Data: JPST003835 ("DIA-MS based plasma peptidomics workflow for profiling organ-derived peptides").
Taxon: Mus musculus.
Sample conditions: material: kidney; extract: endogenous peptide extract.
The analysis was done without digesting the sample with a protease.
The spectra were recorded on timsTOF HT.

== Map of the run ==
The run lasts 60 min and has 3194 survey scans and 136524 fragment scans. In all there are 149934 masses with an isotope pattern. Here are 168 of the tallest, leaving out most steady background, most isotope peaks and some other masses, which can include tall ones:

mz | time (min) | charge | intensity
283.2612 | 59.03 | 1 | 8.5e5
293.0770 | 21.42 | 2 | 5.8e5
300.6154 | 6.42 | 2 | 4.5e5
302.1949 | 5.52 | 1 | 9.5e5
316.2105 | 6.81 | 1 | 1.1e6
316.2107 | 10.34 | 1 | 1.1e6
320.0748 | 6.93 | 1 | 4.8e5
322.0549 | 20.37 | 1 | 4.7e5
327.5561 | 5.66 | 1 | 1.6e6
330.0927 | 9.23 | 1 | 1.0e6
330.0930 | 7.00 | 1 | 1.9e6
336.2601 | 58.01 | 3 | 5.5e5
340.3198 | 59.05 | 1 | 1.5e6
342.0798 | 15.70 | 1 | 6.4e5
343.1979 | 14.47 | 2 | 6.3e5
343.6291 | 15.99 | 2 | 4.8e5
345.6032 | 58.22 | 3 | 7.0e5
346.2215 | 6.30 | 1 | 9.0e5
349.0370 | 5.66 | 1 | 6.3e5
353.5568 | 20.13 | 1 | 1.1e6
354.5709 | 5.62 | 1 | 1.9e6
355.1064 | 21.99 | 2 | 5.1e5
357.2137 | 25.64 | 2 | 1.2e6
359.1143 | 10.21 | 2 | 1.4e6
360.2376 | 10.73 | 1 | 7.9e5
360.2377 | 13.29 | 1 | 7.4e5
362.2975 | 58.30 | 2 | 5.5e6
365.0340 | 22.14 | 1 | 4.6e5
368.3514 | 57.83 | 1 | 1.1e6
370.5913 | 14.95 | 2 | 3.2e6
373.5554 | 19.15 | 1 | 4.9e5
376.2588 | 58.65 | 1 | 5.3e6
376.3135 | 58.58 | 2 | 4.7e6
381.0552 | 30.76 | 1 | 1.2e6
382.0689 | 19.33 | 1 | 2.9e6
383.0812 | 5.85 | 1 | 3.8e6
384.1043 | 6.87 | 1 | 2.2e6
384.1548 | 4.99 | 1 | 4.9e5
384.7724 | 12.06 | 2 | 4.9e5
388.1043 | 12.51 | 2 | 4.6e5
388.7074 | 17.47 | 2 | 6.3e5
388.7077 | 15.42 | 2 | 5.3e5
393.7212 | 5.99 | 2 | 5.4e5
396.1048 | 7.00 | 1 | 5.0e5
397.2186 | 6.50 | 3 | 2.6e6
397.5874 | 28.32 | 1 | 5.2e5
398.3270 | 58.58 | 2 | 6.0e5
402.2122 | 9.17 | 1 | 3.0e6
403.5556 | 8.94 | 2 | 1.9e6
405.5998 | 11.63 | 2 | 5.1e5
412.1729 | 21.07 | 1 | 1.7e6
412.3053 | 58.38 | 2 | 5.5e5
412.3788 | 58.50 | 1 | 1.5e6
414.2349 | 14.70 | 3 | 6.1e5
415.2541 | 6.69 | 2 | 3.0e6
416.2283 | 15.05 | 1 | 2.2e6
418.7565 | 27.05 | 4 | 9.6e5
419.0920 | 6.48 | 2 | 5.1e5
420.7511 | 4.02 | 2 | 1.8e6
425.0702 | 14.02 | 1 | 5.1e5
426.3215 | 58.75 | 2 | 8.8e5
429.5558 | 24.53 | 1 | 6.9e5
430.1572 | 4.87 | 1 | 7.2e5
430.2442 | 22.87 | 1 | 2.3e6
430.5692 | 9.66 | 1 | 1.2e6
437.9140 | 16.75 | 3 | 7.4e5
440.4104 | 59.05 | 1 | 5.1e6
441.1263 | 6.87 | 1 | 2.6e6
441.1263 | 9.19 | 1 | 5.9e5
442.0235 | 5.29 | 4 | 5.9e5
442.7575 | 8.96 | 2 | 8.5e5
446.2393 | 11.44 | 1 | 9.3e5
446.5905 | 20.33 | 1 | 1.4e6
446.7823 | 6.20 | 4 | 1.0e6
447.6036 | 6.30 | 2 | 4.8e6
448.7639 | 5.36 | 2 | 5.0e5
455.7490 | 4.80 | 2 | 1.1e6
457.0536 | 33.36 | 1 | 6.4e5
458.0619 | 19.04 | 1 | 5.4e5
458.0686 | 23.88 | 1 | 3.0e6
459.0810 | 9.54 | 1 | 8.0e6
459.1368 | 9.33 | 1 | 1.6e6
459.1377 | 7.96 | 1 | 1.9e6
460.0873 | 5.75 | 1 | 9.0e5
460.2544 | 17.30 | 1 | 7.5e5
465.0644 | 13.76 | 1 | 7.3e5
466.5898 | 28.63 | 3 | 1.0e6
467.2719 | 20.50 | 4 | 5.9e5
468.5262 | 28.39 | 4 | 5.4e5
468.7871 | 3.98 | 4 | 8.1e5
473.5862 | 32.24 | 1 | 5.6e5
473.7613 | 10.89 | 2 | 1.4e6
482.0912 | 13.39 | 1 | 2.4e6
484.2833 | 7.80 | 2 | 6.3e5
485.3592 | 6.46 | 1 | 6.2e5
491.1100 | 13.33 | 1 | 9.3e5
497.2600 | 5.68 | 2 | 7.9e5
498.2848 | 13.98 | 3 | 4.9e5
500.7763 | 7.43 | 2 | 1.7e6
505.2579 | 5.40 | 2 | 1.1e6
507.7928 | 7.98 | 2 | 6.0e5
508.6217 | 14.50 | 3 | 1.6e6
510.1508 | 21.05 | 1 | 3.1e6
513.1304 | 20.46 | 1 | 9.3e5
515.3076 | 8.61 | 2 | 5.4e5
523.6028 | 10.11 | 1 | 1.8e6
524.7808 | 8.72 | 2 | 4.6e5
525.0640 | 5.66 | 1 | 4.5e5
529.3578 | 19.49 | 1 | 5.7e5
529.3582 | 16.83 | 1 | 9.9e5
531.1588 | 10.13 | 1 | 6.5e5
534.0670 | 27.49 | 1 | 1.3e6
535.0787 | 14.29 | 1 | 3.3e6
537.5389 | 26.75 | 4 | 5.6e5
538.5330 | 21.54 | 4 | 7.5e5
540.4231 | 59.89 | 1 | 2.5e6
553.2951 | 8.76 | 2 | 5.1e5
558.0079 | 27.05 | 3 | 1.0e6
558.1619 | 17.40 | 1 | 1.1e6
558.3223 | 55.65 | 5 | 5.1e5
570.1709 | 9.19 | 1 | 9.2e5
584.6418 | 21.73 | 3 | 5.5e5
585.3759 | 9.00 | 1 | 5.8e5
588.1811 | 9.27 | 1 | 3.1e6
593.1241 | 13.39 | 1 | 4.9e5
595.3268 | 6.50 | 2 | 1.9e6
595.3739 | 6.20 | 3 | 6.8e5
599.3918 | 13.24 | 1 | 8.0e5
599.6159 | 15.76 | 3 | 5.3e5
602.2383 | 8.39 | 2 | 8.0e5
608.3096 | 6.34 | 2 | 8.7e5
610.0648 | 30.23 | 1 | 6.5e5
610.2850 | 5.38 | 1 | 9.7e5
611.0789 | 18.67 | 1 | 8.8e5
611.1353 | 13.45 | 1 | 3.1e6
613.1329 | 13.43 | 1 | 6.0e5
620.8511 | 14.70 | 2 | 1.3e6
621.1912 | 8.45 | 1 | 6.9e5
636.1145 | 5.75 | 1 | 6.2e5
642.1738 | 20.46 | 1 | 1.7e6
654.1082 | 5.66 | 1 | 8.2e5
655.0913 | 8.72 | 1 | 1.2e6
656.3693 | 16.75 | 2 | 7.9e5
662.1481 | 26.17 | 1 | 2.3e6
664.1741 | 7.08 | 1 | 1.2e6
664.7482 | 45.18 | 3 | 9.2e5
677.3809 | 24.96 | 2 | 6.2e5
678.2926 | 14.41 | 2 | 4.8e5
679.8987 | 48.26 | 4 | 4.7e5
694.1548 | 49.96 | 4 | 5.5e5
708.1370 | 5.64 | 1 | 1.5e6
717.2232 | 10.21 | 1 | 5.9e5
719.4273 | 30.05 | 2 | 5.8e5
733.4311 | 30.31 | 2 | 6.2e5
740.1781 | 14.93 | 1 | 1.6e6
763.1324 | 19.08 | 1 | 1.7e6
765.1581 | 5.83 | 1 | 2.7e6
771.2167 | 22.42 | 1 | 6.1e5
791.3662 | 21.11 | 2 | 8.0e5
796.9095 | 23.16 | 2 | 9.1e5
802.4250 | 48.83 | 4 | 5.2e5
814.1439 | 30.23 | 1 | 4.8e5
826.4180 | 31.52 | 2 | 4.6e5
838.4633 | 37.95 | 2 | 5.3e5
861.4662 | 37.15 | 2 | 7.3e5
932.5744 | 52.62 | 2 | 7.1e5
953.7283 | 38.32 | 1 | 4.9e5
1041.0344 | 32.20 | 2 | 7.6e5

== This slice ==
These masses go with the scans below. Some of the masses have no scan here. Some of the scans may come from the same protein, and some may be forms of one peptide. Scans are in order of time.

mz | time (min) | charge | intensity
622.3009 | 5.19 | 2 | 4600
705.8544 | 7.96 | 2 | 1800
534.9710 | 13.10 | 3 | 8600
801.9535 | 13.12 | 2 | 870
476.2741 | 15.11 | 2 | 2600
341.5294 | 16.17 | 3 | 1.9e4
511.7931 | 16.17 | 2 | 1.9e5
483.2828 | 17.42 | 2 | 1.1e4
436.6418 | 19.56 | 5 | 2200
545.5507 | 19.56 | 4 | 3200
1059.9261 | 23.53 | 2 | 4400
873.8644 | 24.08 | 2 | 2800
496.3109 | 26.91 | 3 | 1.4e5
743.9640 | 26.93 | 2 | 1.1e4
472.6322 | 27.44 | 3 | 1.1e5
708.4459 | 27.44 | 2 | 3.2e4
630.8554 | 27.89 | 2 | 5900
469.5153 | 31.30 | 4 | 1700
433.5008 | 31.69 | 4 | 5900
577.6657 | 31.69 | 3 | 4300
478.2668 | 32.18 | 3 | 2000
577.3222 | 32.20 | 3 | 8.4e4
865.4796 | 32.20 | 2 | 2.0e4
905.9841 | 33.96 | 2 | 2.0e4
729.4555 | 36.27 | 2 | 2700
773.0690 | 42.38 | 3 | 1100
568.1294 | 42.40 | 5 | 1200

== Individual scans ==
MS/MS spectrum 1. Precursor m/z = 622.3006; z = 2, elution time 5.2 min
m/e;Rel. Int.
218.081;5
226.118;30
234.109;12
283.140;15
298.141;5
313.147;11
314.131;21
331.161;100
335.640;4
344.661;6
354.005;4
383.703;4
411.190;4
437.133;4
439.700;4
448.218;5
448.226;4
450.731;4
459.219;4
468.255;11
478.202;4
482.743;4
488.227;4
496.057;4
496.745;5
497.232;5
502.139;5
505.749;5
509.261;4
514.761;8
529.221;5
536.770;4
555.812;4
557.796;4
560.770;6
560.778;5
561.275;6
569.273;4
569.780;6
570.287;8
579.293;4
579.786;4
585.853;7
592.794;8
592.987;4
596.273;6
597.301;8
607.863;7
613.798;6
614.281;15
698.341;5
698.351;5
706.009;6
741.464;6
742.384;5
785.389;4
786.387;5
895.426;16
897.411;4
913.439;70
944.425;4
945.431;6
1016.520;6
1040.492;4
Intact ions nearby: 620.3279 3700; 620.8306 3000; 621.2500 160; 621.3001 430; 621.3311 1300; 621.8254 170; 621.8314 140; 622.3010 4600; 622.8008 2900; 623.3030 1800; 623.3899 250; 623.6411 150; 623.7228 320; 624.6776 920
ID: GNKPAETSQPQS [99%]
Fragment assignments:
234.109 → y2+
331.161 → y3+
459.219 → y4+
944.425 → y9+
536.770 → y10++
468.255 → b5+
597.301 → b6+
698.351 → b7+
785.389 → b8+
913.439 → b9+
505.749 → b10++
569.780 → b11++
313.147 → y3-H2O+
314.131 → y3-NH3+
529.221 → y5-NH3+
283.140 → b3-NH3+
579.293 → b6-H2O+
895.426 → b9-H2O+
448.218 → b9-H2O++
496.745 → b10-H2O++
497.232 → b10-NH3++
560.770 → b11-H2O++
561.275 → b11-NH3++
226.118 → QP internal
298.141 → PAE internal
614.281 → PAETSQ internal

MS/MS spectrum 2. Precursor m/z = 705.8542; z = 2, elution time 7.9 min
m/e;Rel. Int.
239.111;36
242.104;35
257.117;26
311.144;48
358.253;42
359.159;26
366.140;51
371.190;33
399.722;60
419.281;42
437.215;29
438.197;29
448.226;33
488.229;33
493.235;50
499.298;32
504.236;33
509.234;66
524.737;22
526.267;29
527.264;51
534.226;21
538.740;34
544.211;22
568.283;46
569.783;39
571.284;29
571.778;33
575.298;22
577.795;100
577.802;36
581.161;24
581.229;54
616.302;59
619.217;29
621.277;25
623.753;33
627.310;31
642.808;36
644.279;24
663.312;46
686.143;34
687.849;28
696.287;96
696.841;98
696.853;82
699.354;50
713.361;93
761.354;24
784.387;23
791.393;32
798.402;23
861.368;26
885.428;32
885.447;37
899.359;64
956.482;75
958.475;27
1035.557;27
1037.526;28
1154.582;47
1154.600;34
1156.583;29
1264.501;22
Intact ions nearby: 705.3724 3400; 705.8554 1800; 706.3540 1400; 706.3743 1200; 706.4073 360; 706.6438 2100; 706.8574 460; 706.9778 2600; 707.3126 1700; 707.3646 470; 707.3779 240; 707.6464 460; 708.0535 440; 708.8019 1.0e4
ID: QQPTATAPTRPQD [99%]
Fragment assignments:
359.159 → y3+
616.302 → y5+
713.361 → y6+
784.387 → y7+
885.447 → y8+
956.482 → y9+
1154.582 → y11+
577.795 → y11++
526.267 → b5+
627.310 → b6+
575.298 → b11++
239.111 → b2-H2O+
437.215 → b4-H2O+
438.197 → b4-NH3+
509.234 → b5-NH3+
696.841 → prec-H2O++

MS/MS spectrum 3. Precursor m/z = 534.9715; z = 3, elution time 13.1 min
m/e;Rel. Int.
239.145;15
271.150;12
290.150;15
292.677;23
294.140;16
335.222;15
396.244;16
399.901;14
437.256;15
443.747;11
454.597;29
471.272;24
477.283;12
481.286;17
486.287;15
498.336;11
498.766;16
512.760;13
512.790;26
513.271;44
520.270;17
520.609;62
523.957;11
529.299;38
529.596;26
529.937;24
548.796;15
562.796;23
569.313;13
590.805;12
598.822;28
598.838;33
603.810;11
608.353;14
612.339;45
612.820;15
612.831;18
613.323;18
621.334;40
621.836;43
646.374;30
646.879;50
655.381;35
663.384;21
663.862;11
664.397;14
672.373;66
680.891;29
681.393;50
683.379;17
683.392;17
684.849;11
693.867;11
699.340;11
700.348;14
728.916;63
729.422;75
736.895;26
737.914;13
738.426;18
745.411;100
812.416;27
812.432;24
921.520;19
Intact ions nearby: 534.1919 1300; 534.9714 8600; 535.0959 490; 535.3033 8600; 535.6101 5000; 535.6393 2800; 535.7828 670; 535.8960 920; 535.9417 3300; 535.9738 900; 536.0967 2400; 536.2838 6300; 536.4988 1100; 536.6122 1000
ID: LENRVAEKQKLFQ [99%]
Fragment assignments:
294.140 → y2+
663.384 → y5+
396.244 → y6++
680.891 → y11++
745.411 → y12++
513.271 → b4+
612.339 → b5+
683.379 → b6+
812.432 → b7+
598.838 → b10++
655.381 → b11++
728.916 → b12++
672.373 → y11-NH3++
736.895 → y12-NH3++
646.374 → b11-H2O++
646.879 → b11-NH3++
529.299 → prec-NH3+++
271.150 → NR internal
498.336 → KQKL internal
729.422 → b12++ isotope

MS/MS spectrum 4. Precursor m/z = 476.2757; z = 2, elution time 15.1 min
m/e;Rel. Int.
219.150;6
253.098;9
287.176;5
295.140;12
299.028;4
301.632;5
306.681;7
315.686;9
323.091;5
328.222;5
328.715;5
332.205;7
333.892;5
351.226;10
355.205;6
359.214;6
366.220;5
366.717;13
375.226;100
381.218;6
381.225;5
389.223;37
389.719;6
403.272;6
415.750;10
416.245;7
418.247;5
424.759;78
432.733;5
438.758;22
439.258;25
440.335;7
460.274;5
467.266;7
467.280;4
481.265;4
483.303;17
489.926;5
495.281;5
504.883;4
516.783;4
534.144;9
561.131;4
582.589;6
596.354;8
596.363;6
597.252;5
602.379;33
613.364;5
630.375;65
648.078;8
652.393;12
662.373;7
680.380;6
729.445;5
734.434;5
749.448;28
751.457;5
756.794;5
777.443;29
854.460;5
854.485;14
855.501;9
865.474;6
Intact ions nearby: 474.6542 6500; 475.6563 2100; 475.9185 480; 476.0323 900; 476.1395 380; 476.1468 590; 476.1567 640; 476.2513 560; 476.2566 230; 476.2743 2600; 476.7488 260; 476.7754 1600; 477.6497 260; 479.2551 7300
ID: PTRKFFVG [95%]
Fragment assignments:
854.485 → y7+
355.205 → b3+
483.303 → b4+
630.375 → b5+
315.686 → b5++
777.443 → b6+
389.223 → b6++
438.758 → b7++
306.681 → b5-H2O++
602.379 → a5+
749.448 → a6+
467.266 → prec-H2O++

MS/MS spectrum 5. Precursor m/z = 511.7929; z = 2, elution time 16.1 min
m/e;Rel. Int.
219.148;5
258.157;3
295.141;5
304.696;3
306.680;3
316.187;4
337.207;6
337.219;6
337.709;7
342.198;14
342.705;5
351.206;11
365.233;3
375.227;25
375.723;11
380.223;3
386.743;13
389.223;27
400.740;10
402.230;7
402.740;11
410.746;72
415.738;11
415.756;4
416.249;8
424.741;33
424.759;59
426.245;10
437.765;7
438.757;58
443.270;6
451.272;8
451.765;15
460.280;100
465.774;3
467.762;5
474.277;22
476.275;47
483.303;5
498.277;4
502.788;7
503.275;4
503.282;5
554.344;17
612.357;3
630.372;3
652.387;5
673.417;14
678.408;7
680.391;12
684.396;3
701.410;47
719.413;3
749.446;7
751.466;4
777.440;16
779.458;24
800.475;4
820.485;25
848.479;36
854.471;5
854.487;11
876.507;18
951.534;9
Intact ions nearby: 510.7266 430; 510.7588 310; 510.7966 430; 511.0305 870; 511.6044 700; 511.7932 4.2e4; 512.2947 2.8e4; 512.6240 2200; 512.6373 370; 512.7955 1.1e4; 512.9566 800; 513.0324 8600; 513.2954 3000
Against scan 4, this peptide measures about 71.03 Da heavier. The peaks in common include that scan's y7+. Moved by the same mass, divided by the ion's charge: scan 4's b3+ to 426.245 (b4+ here), b4+ to 554.344 (b5+ here), b5+ to 701.410 (b6+ here), b5++ to 351.206 (b6++ here), b6+ to 848.479 (b7+ here).
ID: APTRKFFVG [99%]
Fragment assignments:
854.487 → y7+
951.534 → y8+
476.275 → y8++
426.245 → b4+
554.344 → b5+
701.410 → b6+
351.206 → b6++
848.479 → b7+
424.741 → b7++
474.277 → b8++
467.762 → y8-NH3++
342.198 → b6-H2O++
415.738 → b7-H2O++
673.417 → a6+
820.485 → a7+
502.788 → prec-H2O++
503.282 → prec-NH3++
483.303 → PTRK internal
630.372 → PTRKF internal
777.440 → PTRKFF internal

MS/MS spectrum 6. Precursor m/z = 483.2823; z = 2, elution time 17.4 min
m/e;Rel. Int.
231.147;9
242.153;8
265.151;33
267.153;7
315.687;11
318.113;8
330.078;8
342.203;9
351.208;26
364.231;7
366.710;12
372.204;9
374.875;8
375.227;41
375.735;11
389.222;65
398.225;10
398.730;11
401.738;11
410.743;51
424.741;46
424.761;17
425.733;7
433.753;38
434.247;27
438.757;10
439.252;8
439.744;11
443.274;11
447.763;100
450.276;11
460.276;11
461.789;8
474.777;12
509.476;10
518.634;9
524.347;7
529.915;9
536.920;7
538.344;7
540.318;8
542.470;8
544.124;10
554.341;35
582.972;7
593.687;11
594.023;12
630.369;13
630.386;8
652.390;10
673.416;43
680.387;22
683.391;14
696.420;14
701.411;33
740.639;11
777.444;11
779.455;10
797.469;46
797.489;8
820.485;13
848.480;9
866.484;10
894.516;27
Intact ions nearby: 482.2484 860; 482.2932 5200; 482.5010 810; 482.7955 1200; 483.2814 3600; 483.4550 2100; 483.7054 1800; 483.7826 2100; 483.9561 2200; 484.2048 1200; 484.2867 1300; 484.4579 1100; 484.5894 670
Compared with scan 5, this peptide measures about 57.02 Da lighter. Recurring here: scan 5's b5+, b6+, b6++, b7+ and b7++. Moved by the same mass, divided by the ion's charge: that scan's y7+ to 797.469 (y6+ here), y8+ to 894.516 (y7+ here), y8++ to 447.763 (y7++ here).
ID: APTRKFFV [99%]
Fragment assignments:
265.151 → y2+
540.318 → y4+
696.420 → y5+
797.469 → y6+
894.516 → y7+
447.763 → y7++
554.341 → b5+
701.411 → b6+
351.208 → b6++
848.480 → b7+
424.741 → b7++
779.455 → y6-H2O+
438.757 → y7-H2O++
439.252 → y7-NH3++
683.391 → b6-H2O+
342.203 → b6-H2O++
242.153 → a3+
673.416 → a6+
820.485 → a7+
630.369 → PTRKF internal
777.444 → PTRKFF internal

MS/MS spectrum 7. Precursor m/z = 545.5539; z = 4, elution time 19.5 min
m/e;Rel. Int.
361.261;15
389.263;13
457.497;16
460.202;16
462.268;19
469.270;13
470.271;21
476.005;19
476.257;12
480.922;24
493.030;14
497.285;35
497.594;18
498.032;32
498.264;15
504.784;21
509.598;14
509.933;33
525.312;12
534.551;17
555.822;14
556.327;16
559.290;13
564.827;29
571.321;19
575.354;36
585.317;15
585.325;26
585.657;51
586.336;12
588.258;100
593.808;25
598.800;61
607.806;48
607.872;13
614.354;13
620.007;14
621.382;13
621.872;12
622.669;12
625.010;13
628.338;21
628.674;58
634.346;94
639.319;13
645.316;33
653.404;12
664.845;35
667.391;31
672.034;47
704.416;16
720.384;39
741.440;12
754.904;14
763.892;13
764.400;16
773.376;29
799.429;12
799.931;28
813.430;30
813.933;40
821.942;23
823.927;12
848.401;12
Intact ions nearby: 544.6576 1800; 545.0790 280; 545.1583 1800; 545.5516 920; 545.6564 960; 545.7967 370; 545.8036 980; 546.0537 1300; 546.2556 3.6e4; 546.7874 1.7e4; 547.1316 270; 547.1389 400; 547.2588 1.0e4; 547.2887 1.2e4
ID: GAGRMDGKPRTSPKSVKFLF [90%]
Fragment assignments:
653.404 → y5+
588.258 → b6+
773.376 → b8+
607.806 → b12++
720.384 → b14++
763.892 → b15++
509.598 → b15+++
813.430 → b16++
585.325 → b17+++
634.346 → b18+++
672.034 → b19+++
598.800 → b12-H2O++
754.904 → b15-H2O++
460.202 → GRMD internal
667.391 → PRTSPK internal
585.657 → b17+++ isotope
764.400 → b15++ isotope
813.933 → b16++ isotope

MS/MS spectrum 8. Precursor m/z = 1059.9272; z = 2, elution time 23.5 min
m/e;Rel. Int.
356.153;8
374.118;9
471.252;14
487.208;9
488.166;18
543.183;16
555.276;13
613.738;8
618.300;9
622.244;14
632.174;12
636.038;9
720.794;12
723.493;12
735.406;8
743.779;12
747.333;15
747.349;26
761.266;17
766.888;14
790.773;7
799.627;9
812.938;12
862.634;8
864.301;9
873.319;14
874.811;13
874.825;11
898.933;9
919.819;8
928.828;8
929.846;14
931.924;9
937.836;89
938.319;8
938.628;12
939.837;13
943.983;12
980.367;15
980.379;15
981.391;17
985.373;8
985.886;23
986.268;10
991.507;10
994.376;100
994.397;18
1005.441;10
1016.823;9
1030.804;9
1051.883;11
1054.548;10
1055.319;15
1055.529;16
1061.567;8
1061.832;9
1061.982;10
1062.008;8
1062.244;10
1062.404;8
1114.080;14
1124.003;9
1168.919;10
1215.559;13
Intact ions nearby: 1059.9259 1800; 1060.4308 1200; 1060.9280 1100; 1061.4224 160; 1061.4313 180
ID: GGEEDPREDEEEEEDELL [99%]
Fragment assignments:
618.300 → y5+
747.333 → y6+
1005.441 → y8+
488.166 → b5+
985.373 → b9+
622.244 → b11++
873.319 → b15++
937.836 → b16++
994.376 → b17++
471.252 → y4-H2O+
994.397 → y16-NH3++
613.738 → b11-NH3++
864.301 → b15-H2O++
928.828 → b16-H2O++
985.886 → b17-NH3++
374.118 → EED internal
487.208 → EDEL internal

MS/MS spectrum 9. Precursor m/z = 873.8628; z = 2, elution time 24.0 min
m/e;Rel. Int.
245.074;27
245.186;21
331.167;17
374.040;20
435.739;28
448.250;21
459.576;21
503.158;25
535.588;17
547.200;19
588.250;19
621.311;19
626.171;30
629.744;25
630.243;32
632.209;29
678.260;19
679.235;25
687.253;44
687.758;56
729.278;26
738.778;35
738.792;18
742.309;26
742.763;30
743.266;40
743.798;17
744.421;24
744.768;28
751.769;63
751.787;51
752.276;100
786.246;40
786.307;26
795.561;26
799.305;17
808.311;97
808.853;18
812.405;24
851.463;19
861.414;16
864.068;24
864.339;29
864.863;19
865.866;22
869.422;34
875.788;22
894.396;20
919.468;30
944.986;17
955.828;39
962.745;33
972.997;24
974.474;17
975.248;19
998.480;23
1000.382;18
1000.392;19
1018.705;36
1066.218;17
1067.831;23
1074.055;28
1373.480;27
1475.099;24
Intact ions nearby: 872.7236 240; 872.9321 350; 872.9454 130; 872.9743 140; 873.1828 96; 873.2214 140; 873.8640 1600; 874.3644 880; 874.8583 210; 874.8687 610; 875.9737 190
Compared with scan 8, the neutral mass is about 372.13 Da lighter. Moved by the same mass, divided by the ion's charge: that scan's b15++ to 687.253 (b11++ here), b16++ to 751.769 (b12++ here), b17++ to 808.311 (b13++ here).
ID: DPREDEEEEEDELL [90%]
Fragment assignments:
245.186 → y2+
742.309 → b6+
1000.382 → b8+
629.744 → b10++
1373.480 → b11+
687.253 → b11++
751.769 → b12++
808.311 → b13++
678.260 → b11-H2O++
742.763 → b12-H2O++
743.266 → b12-NH3++
799.305 → b13-H2O++
864.863 → prec-H2O++
503.158 → EDEE internal
630.243 → b10++ isotope
687.758 → b11++ isotope
752.276 → b12++ isotope

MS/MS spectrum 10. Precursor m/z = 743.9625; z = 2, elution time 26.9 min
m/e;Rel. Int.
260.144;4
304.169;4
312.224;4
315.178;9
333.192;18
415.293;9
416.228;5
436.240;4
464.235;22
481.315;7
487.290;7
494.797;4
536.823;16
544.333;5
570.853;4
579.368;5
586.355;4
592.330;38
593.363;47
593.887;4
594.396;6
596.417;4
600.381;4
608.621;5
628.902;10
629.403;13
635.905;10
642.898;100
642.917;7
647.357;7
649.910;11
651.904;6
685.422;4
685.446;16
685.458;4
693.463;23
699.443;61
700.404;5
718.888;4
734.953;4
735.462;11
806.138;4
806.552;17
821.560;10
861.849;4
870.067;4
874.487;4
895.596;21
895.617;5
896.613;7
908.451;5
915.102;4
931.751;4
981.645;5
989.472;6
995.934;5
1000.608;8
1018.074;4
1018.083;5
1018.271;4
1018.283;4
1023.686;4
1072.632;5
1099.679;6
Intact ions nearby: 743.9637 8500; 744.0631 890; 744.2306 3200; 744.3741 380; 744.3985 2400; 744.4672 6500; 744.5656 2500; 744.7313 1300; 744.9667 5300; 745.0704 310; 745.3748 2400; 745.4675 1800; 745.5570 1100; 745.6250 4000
ID: GKFMKPGKVVLVLA [99%]
Fragment assignments:
415.293 → y4+
895.596 → y9+
1023.686 → y10+
333.192 → b3+
464.235 → b4+
592.330 → b5+
874.487 → b8+
487.290 → b9++
1072.632 → b10+
536.823 → b10++
593.363 → b11++
642.898 → b12++
699.443 → b13++
315.178 → b3-H2O+
436.240 → a4+
734.953 → prec-H2O++
735.462 → prec-NH3++
260.144 → MK internal
481.315 → PGKVV internal
594.396 → PGKVVL internal

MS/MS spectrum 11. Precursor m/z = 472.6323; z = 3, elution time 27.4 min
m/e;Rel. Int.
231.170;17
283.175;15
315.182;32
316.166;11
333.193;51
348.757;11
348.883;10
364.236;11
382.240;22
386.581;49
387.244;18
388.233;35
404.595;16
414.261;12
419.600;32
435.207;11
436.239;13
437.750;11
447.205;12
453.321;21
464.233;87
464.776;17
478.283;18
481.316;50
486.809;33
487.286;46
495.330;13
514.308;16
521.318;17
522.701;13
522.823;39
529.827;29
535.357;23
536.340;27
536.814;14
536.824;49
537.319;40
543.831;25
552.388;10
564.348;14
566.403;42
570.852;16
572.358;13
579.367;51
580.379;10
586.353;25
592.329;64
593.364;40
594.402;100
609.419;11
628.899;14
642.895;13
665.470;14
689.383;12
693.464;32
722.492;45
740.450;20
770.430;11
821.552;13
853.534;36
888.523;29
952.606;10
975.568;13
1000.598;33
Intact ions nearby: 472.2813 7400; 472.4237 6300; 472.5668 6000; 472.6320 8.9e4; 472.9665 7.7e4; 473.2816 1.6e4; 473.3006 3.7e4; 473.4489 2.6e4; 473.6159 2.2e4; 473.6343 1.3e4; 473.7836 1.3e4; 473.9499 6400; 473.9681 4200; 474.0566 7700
Compared with scan 10, the neutral mass is about 71.04 Da lighter. Recurring here: that scan's b3+, b4+, b5+, b9++, b10++, b11++ and b12++.
ID: GKFMKPGKVVLVL [99%]
Fragment assignments:
231.170 → y2+
333.193 → b3+
464.233 → b4+
592.329 → b5+
689.383 → b6+
437.750 → b8++
487.286 → b9++
536.824 → b10++
593.364 → b11++
642.895 → b12++
315.182 → b3-H2O+
316.166 → b3-NH3+
447.205 → b4-NH3+
478.283 → b9-H2O++
436.239 → a4+
283.175 → KPG internal
481.316 → PGKVV internal
594.402 → PGKVVL internal

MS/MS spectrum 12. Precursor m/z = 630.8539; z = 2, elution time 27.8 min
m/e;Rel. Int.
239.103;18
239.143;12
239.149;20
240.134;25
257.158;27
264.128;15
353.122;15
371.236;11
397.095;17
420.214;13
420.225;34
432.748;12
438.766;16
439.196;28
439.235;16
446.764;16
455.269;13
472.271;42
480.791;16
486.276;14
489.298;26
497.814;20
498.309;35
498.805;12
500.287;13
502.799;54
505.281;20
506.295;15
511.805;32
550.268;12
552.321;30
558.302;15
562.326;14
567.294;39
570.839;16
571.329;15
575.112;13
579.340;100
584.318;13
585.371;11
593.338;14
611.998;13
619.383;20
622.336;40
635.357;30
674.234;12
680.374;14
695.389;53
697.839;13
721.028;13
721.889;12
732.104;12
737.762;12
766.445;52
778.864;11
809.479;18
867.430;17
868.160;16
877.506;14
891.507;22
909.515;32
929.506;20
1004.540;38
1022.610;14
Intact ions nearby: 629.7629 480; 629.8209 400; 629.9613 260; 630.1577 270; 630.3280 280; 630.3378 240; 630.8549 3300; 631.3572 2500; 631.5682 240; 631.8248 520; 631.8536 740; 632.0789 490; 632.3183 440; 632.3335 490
ID: KQYFKITLYG [99%]
Fragment assignments:
239.103 → y2+
1004.540 → y8+
257.158 → b2+
420.225 → b3+
567.294 → b4+
695.389 → b5+
909.515 → b7+
455.269 → b7++
1022.610 → b8+
511.805 → b8++
593.338 → b9++
239.149 → b2-H2O+
240.134 → b2-NH3+
550.268 → b4-NH3+
891.507 → b7-H2O+
502.799 → b8-H2O++
622.336 → prec-NH3++
439.196 → QYF internal
439.235 → YFK internal
552.321 → YFKI internal

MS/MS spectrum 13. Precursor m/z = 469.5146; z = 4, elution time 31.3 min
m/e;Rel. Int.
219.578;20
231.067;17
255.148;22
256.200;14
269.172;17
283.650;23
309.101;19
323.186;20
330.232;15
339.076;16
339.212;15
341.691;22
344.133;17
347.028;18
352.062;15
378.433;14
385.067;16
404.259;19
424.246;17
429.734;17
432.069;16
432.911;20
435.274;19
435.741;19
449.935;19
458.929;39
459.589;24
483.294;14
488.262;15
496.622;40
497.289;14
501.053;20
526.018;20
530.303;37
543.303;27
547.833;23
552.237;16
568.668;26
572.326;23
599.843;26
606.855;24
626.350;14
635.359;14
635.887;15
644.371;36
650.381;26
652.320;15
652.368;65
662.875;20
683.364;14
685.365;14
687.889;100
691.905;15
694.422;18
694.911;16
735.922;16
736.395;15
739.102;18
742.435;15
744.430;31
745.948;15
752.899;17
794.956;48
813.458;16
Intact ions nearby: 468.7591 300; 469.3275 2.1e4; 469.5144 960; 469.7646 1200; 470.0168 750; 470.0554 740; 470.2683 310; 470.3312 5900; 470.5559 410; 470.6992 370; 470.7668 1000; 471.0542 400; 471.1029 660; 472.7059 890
ID: [Acetyl]-MLTLASKLKRDDGLKGS [90%]
Fragment assignments:
488.262 → y9++
652.368 → y12++
687.889 → y13++
458.929 → y13+++
744.430 → y14++
496.622 → y14+++
794.956 → y15++
530.303 → y15+++
650.381 → b11++
736.395 → b13++
599.843 → y11-H2O++
735.922 → y14-NH3++

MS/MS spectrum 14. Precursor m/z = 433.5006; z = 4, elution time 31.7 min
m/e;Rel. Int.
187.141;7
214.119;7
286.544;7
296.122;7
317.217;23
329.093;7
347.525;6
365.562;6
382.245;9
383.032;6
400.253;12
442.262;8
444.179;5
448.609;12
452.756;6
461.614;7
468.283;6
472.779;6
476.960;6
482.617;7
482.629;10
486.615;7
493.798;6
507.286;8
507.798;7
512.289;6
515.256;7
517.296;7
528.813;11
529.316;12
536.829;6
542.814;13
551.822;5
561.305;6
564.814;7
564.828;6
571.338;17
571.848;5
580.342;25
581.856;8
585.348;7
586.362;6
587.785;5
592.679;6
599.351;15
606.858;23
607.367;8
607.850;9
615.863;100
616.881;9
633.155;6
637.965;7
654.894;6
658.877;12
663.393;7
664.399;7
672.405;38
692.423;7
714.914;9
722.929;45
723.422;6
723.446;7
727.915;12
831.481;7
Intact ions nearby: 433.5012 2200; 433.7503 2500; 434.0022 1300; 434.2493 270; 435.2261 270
Compared with scan 13, this peptide measures about 144.06 Da lighter. Moved by the same mass, divided by the ion's charge: that scan's y12++ to 580.342 (y10++ here), y13++ to 615.863 (y11++ here), y14++ to 672.405 (y12++ here), y14+++ to 448.609 (y12+++ here), y15++ to 722.929 (y13++ here).
ID: [Acetyl]-MLTLASKLKRDDGLK [99%]
Fragment assignments:
317.217 → y3+
831.481 → y7+
472.779 → y8++
536.829 → y9++
580.342 → y10++
615.863 → y11++
672.405 → y12++
448.609 → y12+++
722.929 → y13++
571.338 → y10-H2O++
606.858 → y11-H2O++
663.393 → y12-H2O++
400.253 → LASK internal
515.256 → KRDD internal

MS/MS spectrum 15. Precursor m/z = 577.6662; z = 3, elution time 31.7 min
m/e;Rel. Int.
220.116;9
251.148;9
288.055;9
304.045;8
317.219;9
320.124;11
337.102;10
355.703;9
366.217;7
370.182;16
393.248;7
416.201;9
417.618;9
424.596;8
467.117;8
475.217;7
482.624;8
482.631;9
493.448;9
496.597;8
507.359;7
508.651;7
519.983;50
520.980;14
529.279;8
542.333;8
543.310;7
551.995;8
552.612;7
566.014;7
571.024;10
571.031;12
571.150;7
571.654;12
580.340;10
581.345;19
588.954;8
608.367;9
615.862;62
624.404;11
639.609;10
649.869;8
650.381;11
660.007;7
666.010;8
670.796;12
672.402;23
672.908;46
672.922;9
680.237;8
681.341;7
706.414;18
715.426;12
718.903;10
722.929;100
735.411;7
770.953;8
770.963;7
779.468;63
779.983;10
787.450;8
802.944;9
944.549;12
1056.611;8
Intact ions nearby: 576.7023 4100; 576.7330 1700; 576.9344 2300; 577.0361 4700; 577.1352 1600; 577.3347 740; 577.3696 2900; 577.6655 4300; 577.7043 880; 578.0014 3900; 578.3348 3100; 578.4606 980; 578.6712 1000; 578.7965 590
The same neutral mass as scan 14, at another charge and at about the same time. Recurring here: scan 14's y3+, y10++, y11++, y12++ and y13++.
ID: [Acetyl]-MLTLASKLKRDDGLK [99%]
Fragment assignments:
317.219 → y3+
944.549 → y8+
580.340 → y10++
615.862 → y11++
672.402 → y12++
722.929 → y13++
779.468 → y14++
519.983 → y14+++
787.450 → b7+
650.381 → b11++
770.953 → y14-NH3++
370.182 → b3-H2O+
571.654 → prec-H2O+++

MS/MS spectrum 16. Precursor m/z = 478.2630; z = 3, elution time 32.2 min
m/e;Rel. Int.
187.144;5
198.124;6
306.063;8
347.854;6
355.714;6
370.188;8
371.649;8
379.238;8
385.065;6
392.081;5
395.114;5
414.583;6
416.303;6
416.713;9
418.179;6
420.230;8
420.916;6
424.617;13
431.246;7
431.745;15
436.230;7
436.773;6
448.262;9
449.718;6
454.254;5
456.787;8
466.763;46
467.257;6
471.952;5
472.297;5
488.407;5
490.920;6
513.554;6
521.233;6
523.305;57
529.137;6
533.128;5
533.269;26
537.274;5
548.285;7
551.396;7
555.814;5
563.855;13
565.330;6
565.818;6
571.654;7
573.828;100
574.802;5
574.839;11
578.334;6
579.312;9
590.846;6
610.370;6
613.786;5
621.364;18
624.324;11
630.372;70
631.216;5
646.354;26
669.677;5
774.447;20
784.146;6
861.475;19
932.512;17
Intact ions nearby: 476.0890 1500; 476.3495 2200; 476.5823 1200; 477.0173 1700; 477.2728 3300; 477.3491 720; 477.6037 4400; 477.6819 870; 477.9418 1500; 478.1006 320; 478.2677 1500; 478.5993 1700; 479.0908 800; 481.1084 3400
Relative to scan 14, this peptide measures about 298.21 Da lighter. Shifted by that mass, divided by the ion's charge: scan 14's y7+ to 533.269 (y4+ here), y10++ to 431.246 (y7++ here), y11++ to 466.763 (y8++ here), y12++ to 523.305 (y9++ here), y13++ to 573.828 (y10++ here).
ID: [Acetyl]-MLTLASKLKRDD [90%]
Fragment assignments:
533.269 → y4+
646.354 → y5+
774.447 → y6+
861.475 → y7+
431.246 → y7++
932.512 → y8+
466.763 → y8++
523.305 → y9++
573.828 → y10++
630.372 → y11++
621.364 → y11-H2O++

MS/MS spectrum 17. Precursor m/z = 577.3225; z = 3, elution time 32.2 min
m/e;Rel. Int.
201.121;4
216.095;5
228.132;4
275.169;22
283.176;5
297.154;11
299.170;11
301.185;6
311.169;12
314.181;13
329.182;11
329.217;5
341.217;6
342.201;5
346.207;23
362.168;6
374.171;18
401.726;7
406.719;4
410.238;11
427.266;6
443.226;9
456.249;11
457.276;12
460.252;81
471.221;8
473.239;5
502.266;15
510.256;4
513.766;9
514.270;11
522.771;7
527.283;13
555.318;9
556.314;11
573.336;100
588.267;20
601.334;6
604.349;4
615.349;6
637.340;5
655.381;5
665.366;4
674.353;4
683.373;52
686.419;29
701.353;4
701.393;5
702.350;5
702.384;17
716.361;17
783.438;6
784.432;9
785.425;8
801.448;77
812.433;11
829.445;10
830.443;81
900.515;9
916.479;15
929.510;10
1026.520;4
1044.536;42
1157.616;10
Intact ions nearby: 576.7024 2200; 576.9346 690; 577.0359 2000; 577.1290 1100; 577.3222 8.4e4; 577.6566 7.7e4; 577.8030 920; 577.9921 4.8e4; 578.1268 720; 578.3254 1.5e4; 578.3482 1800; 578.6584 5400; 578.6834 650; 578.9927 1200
ID: GASLKPEFVDIINAKQ [99%]
Fragment assignments:
275.169 → y2+
346.207 → y3+
460.252 → y4+
573.336 → y5+
686.419 → y6+
801.448 → y7+
900.515 → y8+
637.340 → y11++
701.393 → y12++
216.095 → b3+
329.182 → b4+
457.276 → b5+
683.373 → b7+
830.443 → b8+
929.510 → b9+
1044.536 → b10+
522.771 → b10++
1157.616 → b11+
443.226 → y4-NH3+
556.314 → y5-NH3+
783.438 → y7-H2O+
311.169 → b4-H2O+
665.366 → b7-H2O+
812.433 → b8-H2O+
406.719 → b8-H2O++
456.249 → b9-H2O++
1026.520 → b10-H2O+
513.766 → b10-H2O++
301.185 → a4+
655.381 → a7+
228.132 → IN internal
299.170 → INA internal
314.181 → NAK internal
329.217 → SLK internal
341.217 → IIN internal
342.201 → DII internal
362.168 → FVD internal
374.171 → PEF internal
427.266 → INAK internal
473.239 → PEFV internal
502.266 → KPEF internal
588.267 → PEFVD internal
701.353 → PEFVDI internal
514.270 → b10-H2O++ isotope

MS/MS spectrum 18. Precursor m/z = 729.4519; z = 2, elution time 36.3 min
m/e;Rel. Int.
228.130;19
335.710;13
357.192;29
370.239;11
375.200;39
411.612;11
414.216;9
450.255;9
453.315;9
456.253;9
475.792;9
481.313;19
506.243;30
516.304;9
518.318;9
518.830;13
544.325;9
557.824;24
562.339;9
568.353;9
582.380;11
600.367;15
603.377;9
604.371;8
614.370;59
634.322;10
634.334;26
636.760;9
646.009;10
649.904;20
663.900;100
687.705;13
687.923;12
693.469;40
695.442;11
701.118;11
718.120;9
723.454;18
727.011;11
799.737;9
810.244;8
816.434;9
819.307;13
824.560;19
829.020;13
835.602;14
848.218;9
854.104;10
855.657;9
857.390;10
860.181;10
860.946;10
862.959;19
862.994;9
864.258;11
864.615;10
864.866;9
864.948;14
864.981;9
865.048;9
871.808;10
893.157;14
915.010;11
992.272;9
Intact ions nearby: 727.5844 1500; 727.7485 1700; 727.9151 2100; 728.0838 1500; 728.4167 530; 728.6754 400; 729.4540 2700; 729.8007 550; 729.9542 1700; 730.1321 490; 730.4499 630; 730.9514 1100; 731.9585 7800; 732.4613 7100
Against scan 11, this peptide measures about 42.01 Da heavier. Moved by the same mass, divided by the ion's charge: scan 11's b3+ to 375.200, b4+ to 506.243, b5+ to 634.334, b10++ to 557.824, b11++ to 614.370.
ID: [Acetyl]-GKFMKPGKVVLVL [99%]
Fragment assignments:
824.560 → y8+
228.130 → b2+
375.200 → b3+
506.243 → b4+
634.334 → b5+
557.824 → b10++
614.370 → b11++
663.900 → b12++
357.192 → b3-H2O+
414.216 → MKPG internal
481.313 → PGKVV internal

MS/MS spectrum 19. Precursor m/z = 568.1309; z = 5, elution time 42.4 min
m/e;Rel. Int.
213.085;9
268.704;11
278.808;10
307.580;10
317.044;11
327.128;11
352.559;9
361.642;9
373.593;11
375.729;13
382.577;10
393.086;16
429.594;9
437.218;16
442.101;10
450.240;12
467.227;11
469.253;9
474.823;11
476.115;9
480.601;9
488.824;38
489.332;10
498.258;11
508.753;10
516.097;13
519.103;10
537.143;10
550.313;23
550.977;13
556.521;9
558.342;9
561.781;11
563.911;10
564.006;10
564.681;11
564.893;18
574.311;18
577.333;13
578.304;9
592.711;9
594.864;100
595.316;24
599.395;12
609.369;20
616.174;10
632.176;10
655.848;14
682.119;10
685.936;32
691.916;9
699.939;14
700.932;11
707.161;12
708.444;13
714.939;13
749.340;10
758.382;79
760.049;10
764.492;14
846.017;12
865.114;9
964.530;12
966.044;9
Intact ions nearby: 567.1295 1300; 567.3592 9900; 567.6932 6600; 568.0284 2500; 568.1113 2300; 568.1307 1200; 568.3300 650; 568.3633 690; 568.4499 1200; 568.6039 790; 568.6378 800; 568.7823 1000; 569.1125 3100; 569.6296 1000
ID: QRVLRLPLPDPLKYYLLYYREK [90%]
Fragment assignments:
595.316 → y4+
758.382 → y5+
574.311 → y8++
655.848 → y9++
550.313 → y12+++
488.824 → b8++
594.864 → b10++
699.939 → b12++
564.006 → b14+++
578.304 → y4-NH3+

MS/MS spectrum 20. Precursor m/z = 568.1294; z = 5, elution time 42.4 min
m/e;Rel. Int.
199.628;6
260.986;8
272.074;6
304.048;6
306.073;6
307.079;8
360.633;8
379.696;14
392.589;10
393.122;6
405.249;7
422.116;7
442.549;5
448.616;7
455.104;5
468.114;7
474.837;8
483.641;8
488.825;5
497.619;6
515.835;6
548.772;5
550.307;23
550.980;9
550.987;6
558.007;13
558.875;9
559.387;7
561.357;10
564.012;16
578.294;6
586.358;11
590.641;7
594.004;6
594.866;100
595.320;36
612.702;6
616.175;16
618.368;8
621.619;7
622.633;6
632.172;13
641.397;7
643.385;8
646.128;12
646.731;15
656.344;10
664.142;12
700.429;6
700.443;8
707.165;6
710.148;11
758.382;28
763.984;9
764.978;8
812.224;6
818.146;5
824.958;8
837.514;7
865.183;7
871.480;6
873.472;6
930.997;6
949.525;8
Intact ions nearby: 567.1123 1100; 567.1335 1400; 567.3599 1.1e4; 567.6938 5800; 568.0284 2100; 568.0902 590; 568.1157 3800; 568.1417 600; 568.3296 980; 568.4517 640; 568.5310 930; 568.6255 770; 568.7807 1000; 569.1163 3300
The same precursor as scan 19 and at about the same time. Recurring here: scan 19's b8++, b10++, b14+++, y4+, y5+ and y12+++.
ID: QRVLRLPLPDPLKYYLLYYREK [90%]
Fragment assignments:
595.320 → y4+
758.382 → y5+
379.696 → y5++
871.480 → y6+
824.958 → y12++
550.307 → y12+++
930.997 → y14++
488.825 → b8++
594.866 → b10++
643.385 → b11++
763.984 → b13++
564.012 → b14+++
618.368 → b15+++
578.294 → y4-NH3+
873.472 → y13-H2O++
586.358 → b10-NH3++
405.249 → LKY internal

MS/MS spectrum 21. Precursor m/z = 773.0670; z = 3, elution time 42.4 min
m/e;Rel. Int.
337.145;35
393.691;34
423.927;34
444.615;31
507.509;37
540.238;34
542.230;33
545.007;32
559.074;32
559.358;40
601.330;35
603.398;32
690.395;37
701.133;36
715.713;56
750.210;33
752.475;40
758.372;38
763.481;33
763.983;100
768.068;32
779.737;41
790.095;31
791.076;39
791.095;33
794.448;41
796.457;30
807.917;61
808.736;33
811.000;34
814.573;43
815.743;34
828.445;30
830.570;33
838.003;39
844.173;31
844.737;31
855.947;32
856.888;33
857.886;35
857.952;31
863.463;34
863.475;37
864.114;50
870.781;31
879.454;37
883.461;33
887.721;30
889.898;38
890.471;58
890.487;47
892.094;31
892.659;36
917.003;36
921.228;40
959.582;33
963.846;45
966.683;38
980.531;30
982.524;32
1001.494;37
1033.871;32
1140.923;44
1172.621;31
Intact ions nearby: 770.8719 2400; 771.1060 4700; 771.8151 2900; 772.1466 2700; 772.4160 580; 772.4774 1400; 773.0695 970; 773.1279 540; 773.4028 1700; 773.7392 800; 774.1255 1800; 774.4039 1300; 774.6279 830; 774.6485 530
ID: [Acetyl]-MDASLEKIADPTLAEMGKNLK [90%]
Fragment assignments:
559.358 → y5+
690.395 → y6+
890.471 → y8+
601.330 → y11++
1001.494 → b9+
542.230 → b5-H2O+

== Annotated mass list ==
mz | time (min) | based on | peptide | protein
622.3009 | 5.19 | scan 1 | GNKPAETSQPQS | Ewsr1
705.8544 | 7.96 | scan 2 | QQPTATAPTRPQD | Ewsr1
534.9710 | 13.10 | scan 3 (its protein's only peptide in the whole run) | LENRVAEKQKLFQ | Cox7a1 (rests on one peptide)
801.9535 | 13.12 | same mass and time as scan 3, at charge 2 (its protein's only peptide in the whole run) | LENRVAEKQKLFQ | Cox7a1 (rests on one peptide)
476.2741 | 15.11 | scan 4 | PTRKFFVG | Tpi1
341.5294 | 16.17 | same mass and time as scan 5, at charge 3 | APTRKFFVG | Tpi1
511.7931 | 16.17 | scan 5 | APTRKFFVG | Tpi1
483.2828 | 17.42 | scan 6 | APTRKFFV | Tpi1
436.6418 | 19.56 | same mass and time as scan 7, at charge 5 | GAGRMDGKPRTSPKSVKFLF | Slc25a11
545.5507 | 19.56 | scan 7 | GAGRMDGKPRTSPKSVKFLF | Slc25a11
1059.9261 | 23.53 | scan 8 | GGEEDPREDEEEEEDELL | Gtpbp6
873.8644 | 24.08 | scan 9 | DPREDEEEEEDELL | Gtpbp6
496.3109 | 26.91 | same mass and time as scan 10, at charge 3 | GKFMKPGKVVLVLA | Rpl27
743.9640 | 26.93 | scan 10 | GKFMKPGKVVLVLA | Rpl27
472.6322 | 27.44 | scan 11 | GKFMKPGKVVLVL | Rpl27
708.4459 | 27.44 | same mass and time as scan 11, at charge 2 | GKFMKPGKVVLVL | Rpl27
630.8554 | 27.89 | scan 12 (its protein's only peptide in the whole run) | KQYFKITLYG | Lcn2 (rests on one peptide)
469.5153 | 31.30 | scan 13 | [Acetyl]-MLTLASKLKRDDGLKGS | Ube2f
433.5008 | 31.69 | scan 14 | [Acetyl]-MLTLASKLKRDDGLK | Ube2f
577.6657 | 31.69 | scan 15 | [Acetyl]-MLTLASKLKRDDGLK | Ube2f
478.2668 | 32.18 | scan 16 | [Acetyl]-MLTLASKLKRDD | Ube2f
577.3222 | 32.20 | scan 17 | GASLKPEFVDIINAKQ | Tpi1
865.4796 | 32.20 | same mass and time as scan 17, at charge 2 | GASLKPEFVDIINAKQ | Tpi1
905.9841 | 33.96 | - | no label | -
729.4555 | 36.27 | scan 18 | [Acetyl]-GKFMKPGKVVLVL | Rpl27
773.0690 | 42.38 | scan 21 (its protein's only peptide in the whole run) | [Acetyl]-MDASLEKIADPTLAEMGKNLK | Pdxdc1 (rests on one peptide)
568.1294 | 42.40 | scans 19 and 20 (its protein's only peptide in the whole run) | QRVLRLPLPDPLKYYLLYYREK | Pcmtd2 (rests on one peptide)

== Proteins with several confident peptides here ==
- Scans 1 and 2: 2 peptides of RNA-binding protein EWS (Ewsr1, Q61545). These scans cover residues 129-153 of its 655 residues.
- Scans 4, 5, 6 and 17: 4 peptides of Triosephosphate isomerase (Tpi1, P17751). These scans cover residues 2-10 and 234-249 of its 249 residues.
- Scans 8 and 9: 2 peptides of Putative GTP-binding protein 6 (Gtpbp6, Q3U6U5). These scans cover residues 57-74 of its 514 residues.
- Scans 10, 11 and 18: 2 peptides of Large ribosomal subunit protein eL27 (Rpl27, P61358). These scans cover residues 2-15 of its 136 residues.
- Scans 13, 14, 15 and 16: 3 peptides of NEDD8-conjugating enzyme UBE2F (Ube2f, Q9CY34). These scans cover residues 1-17 of its 185 residues.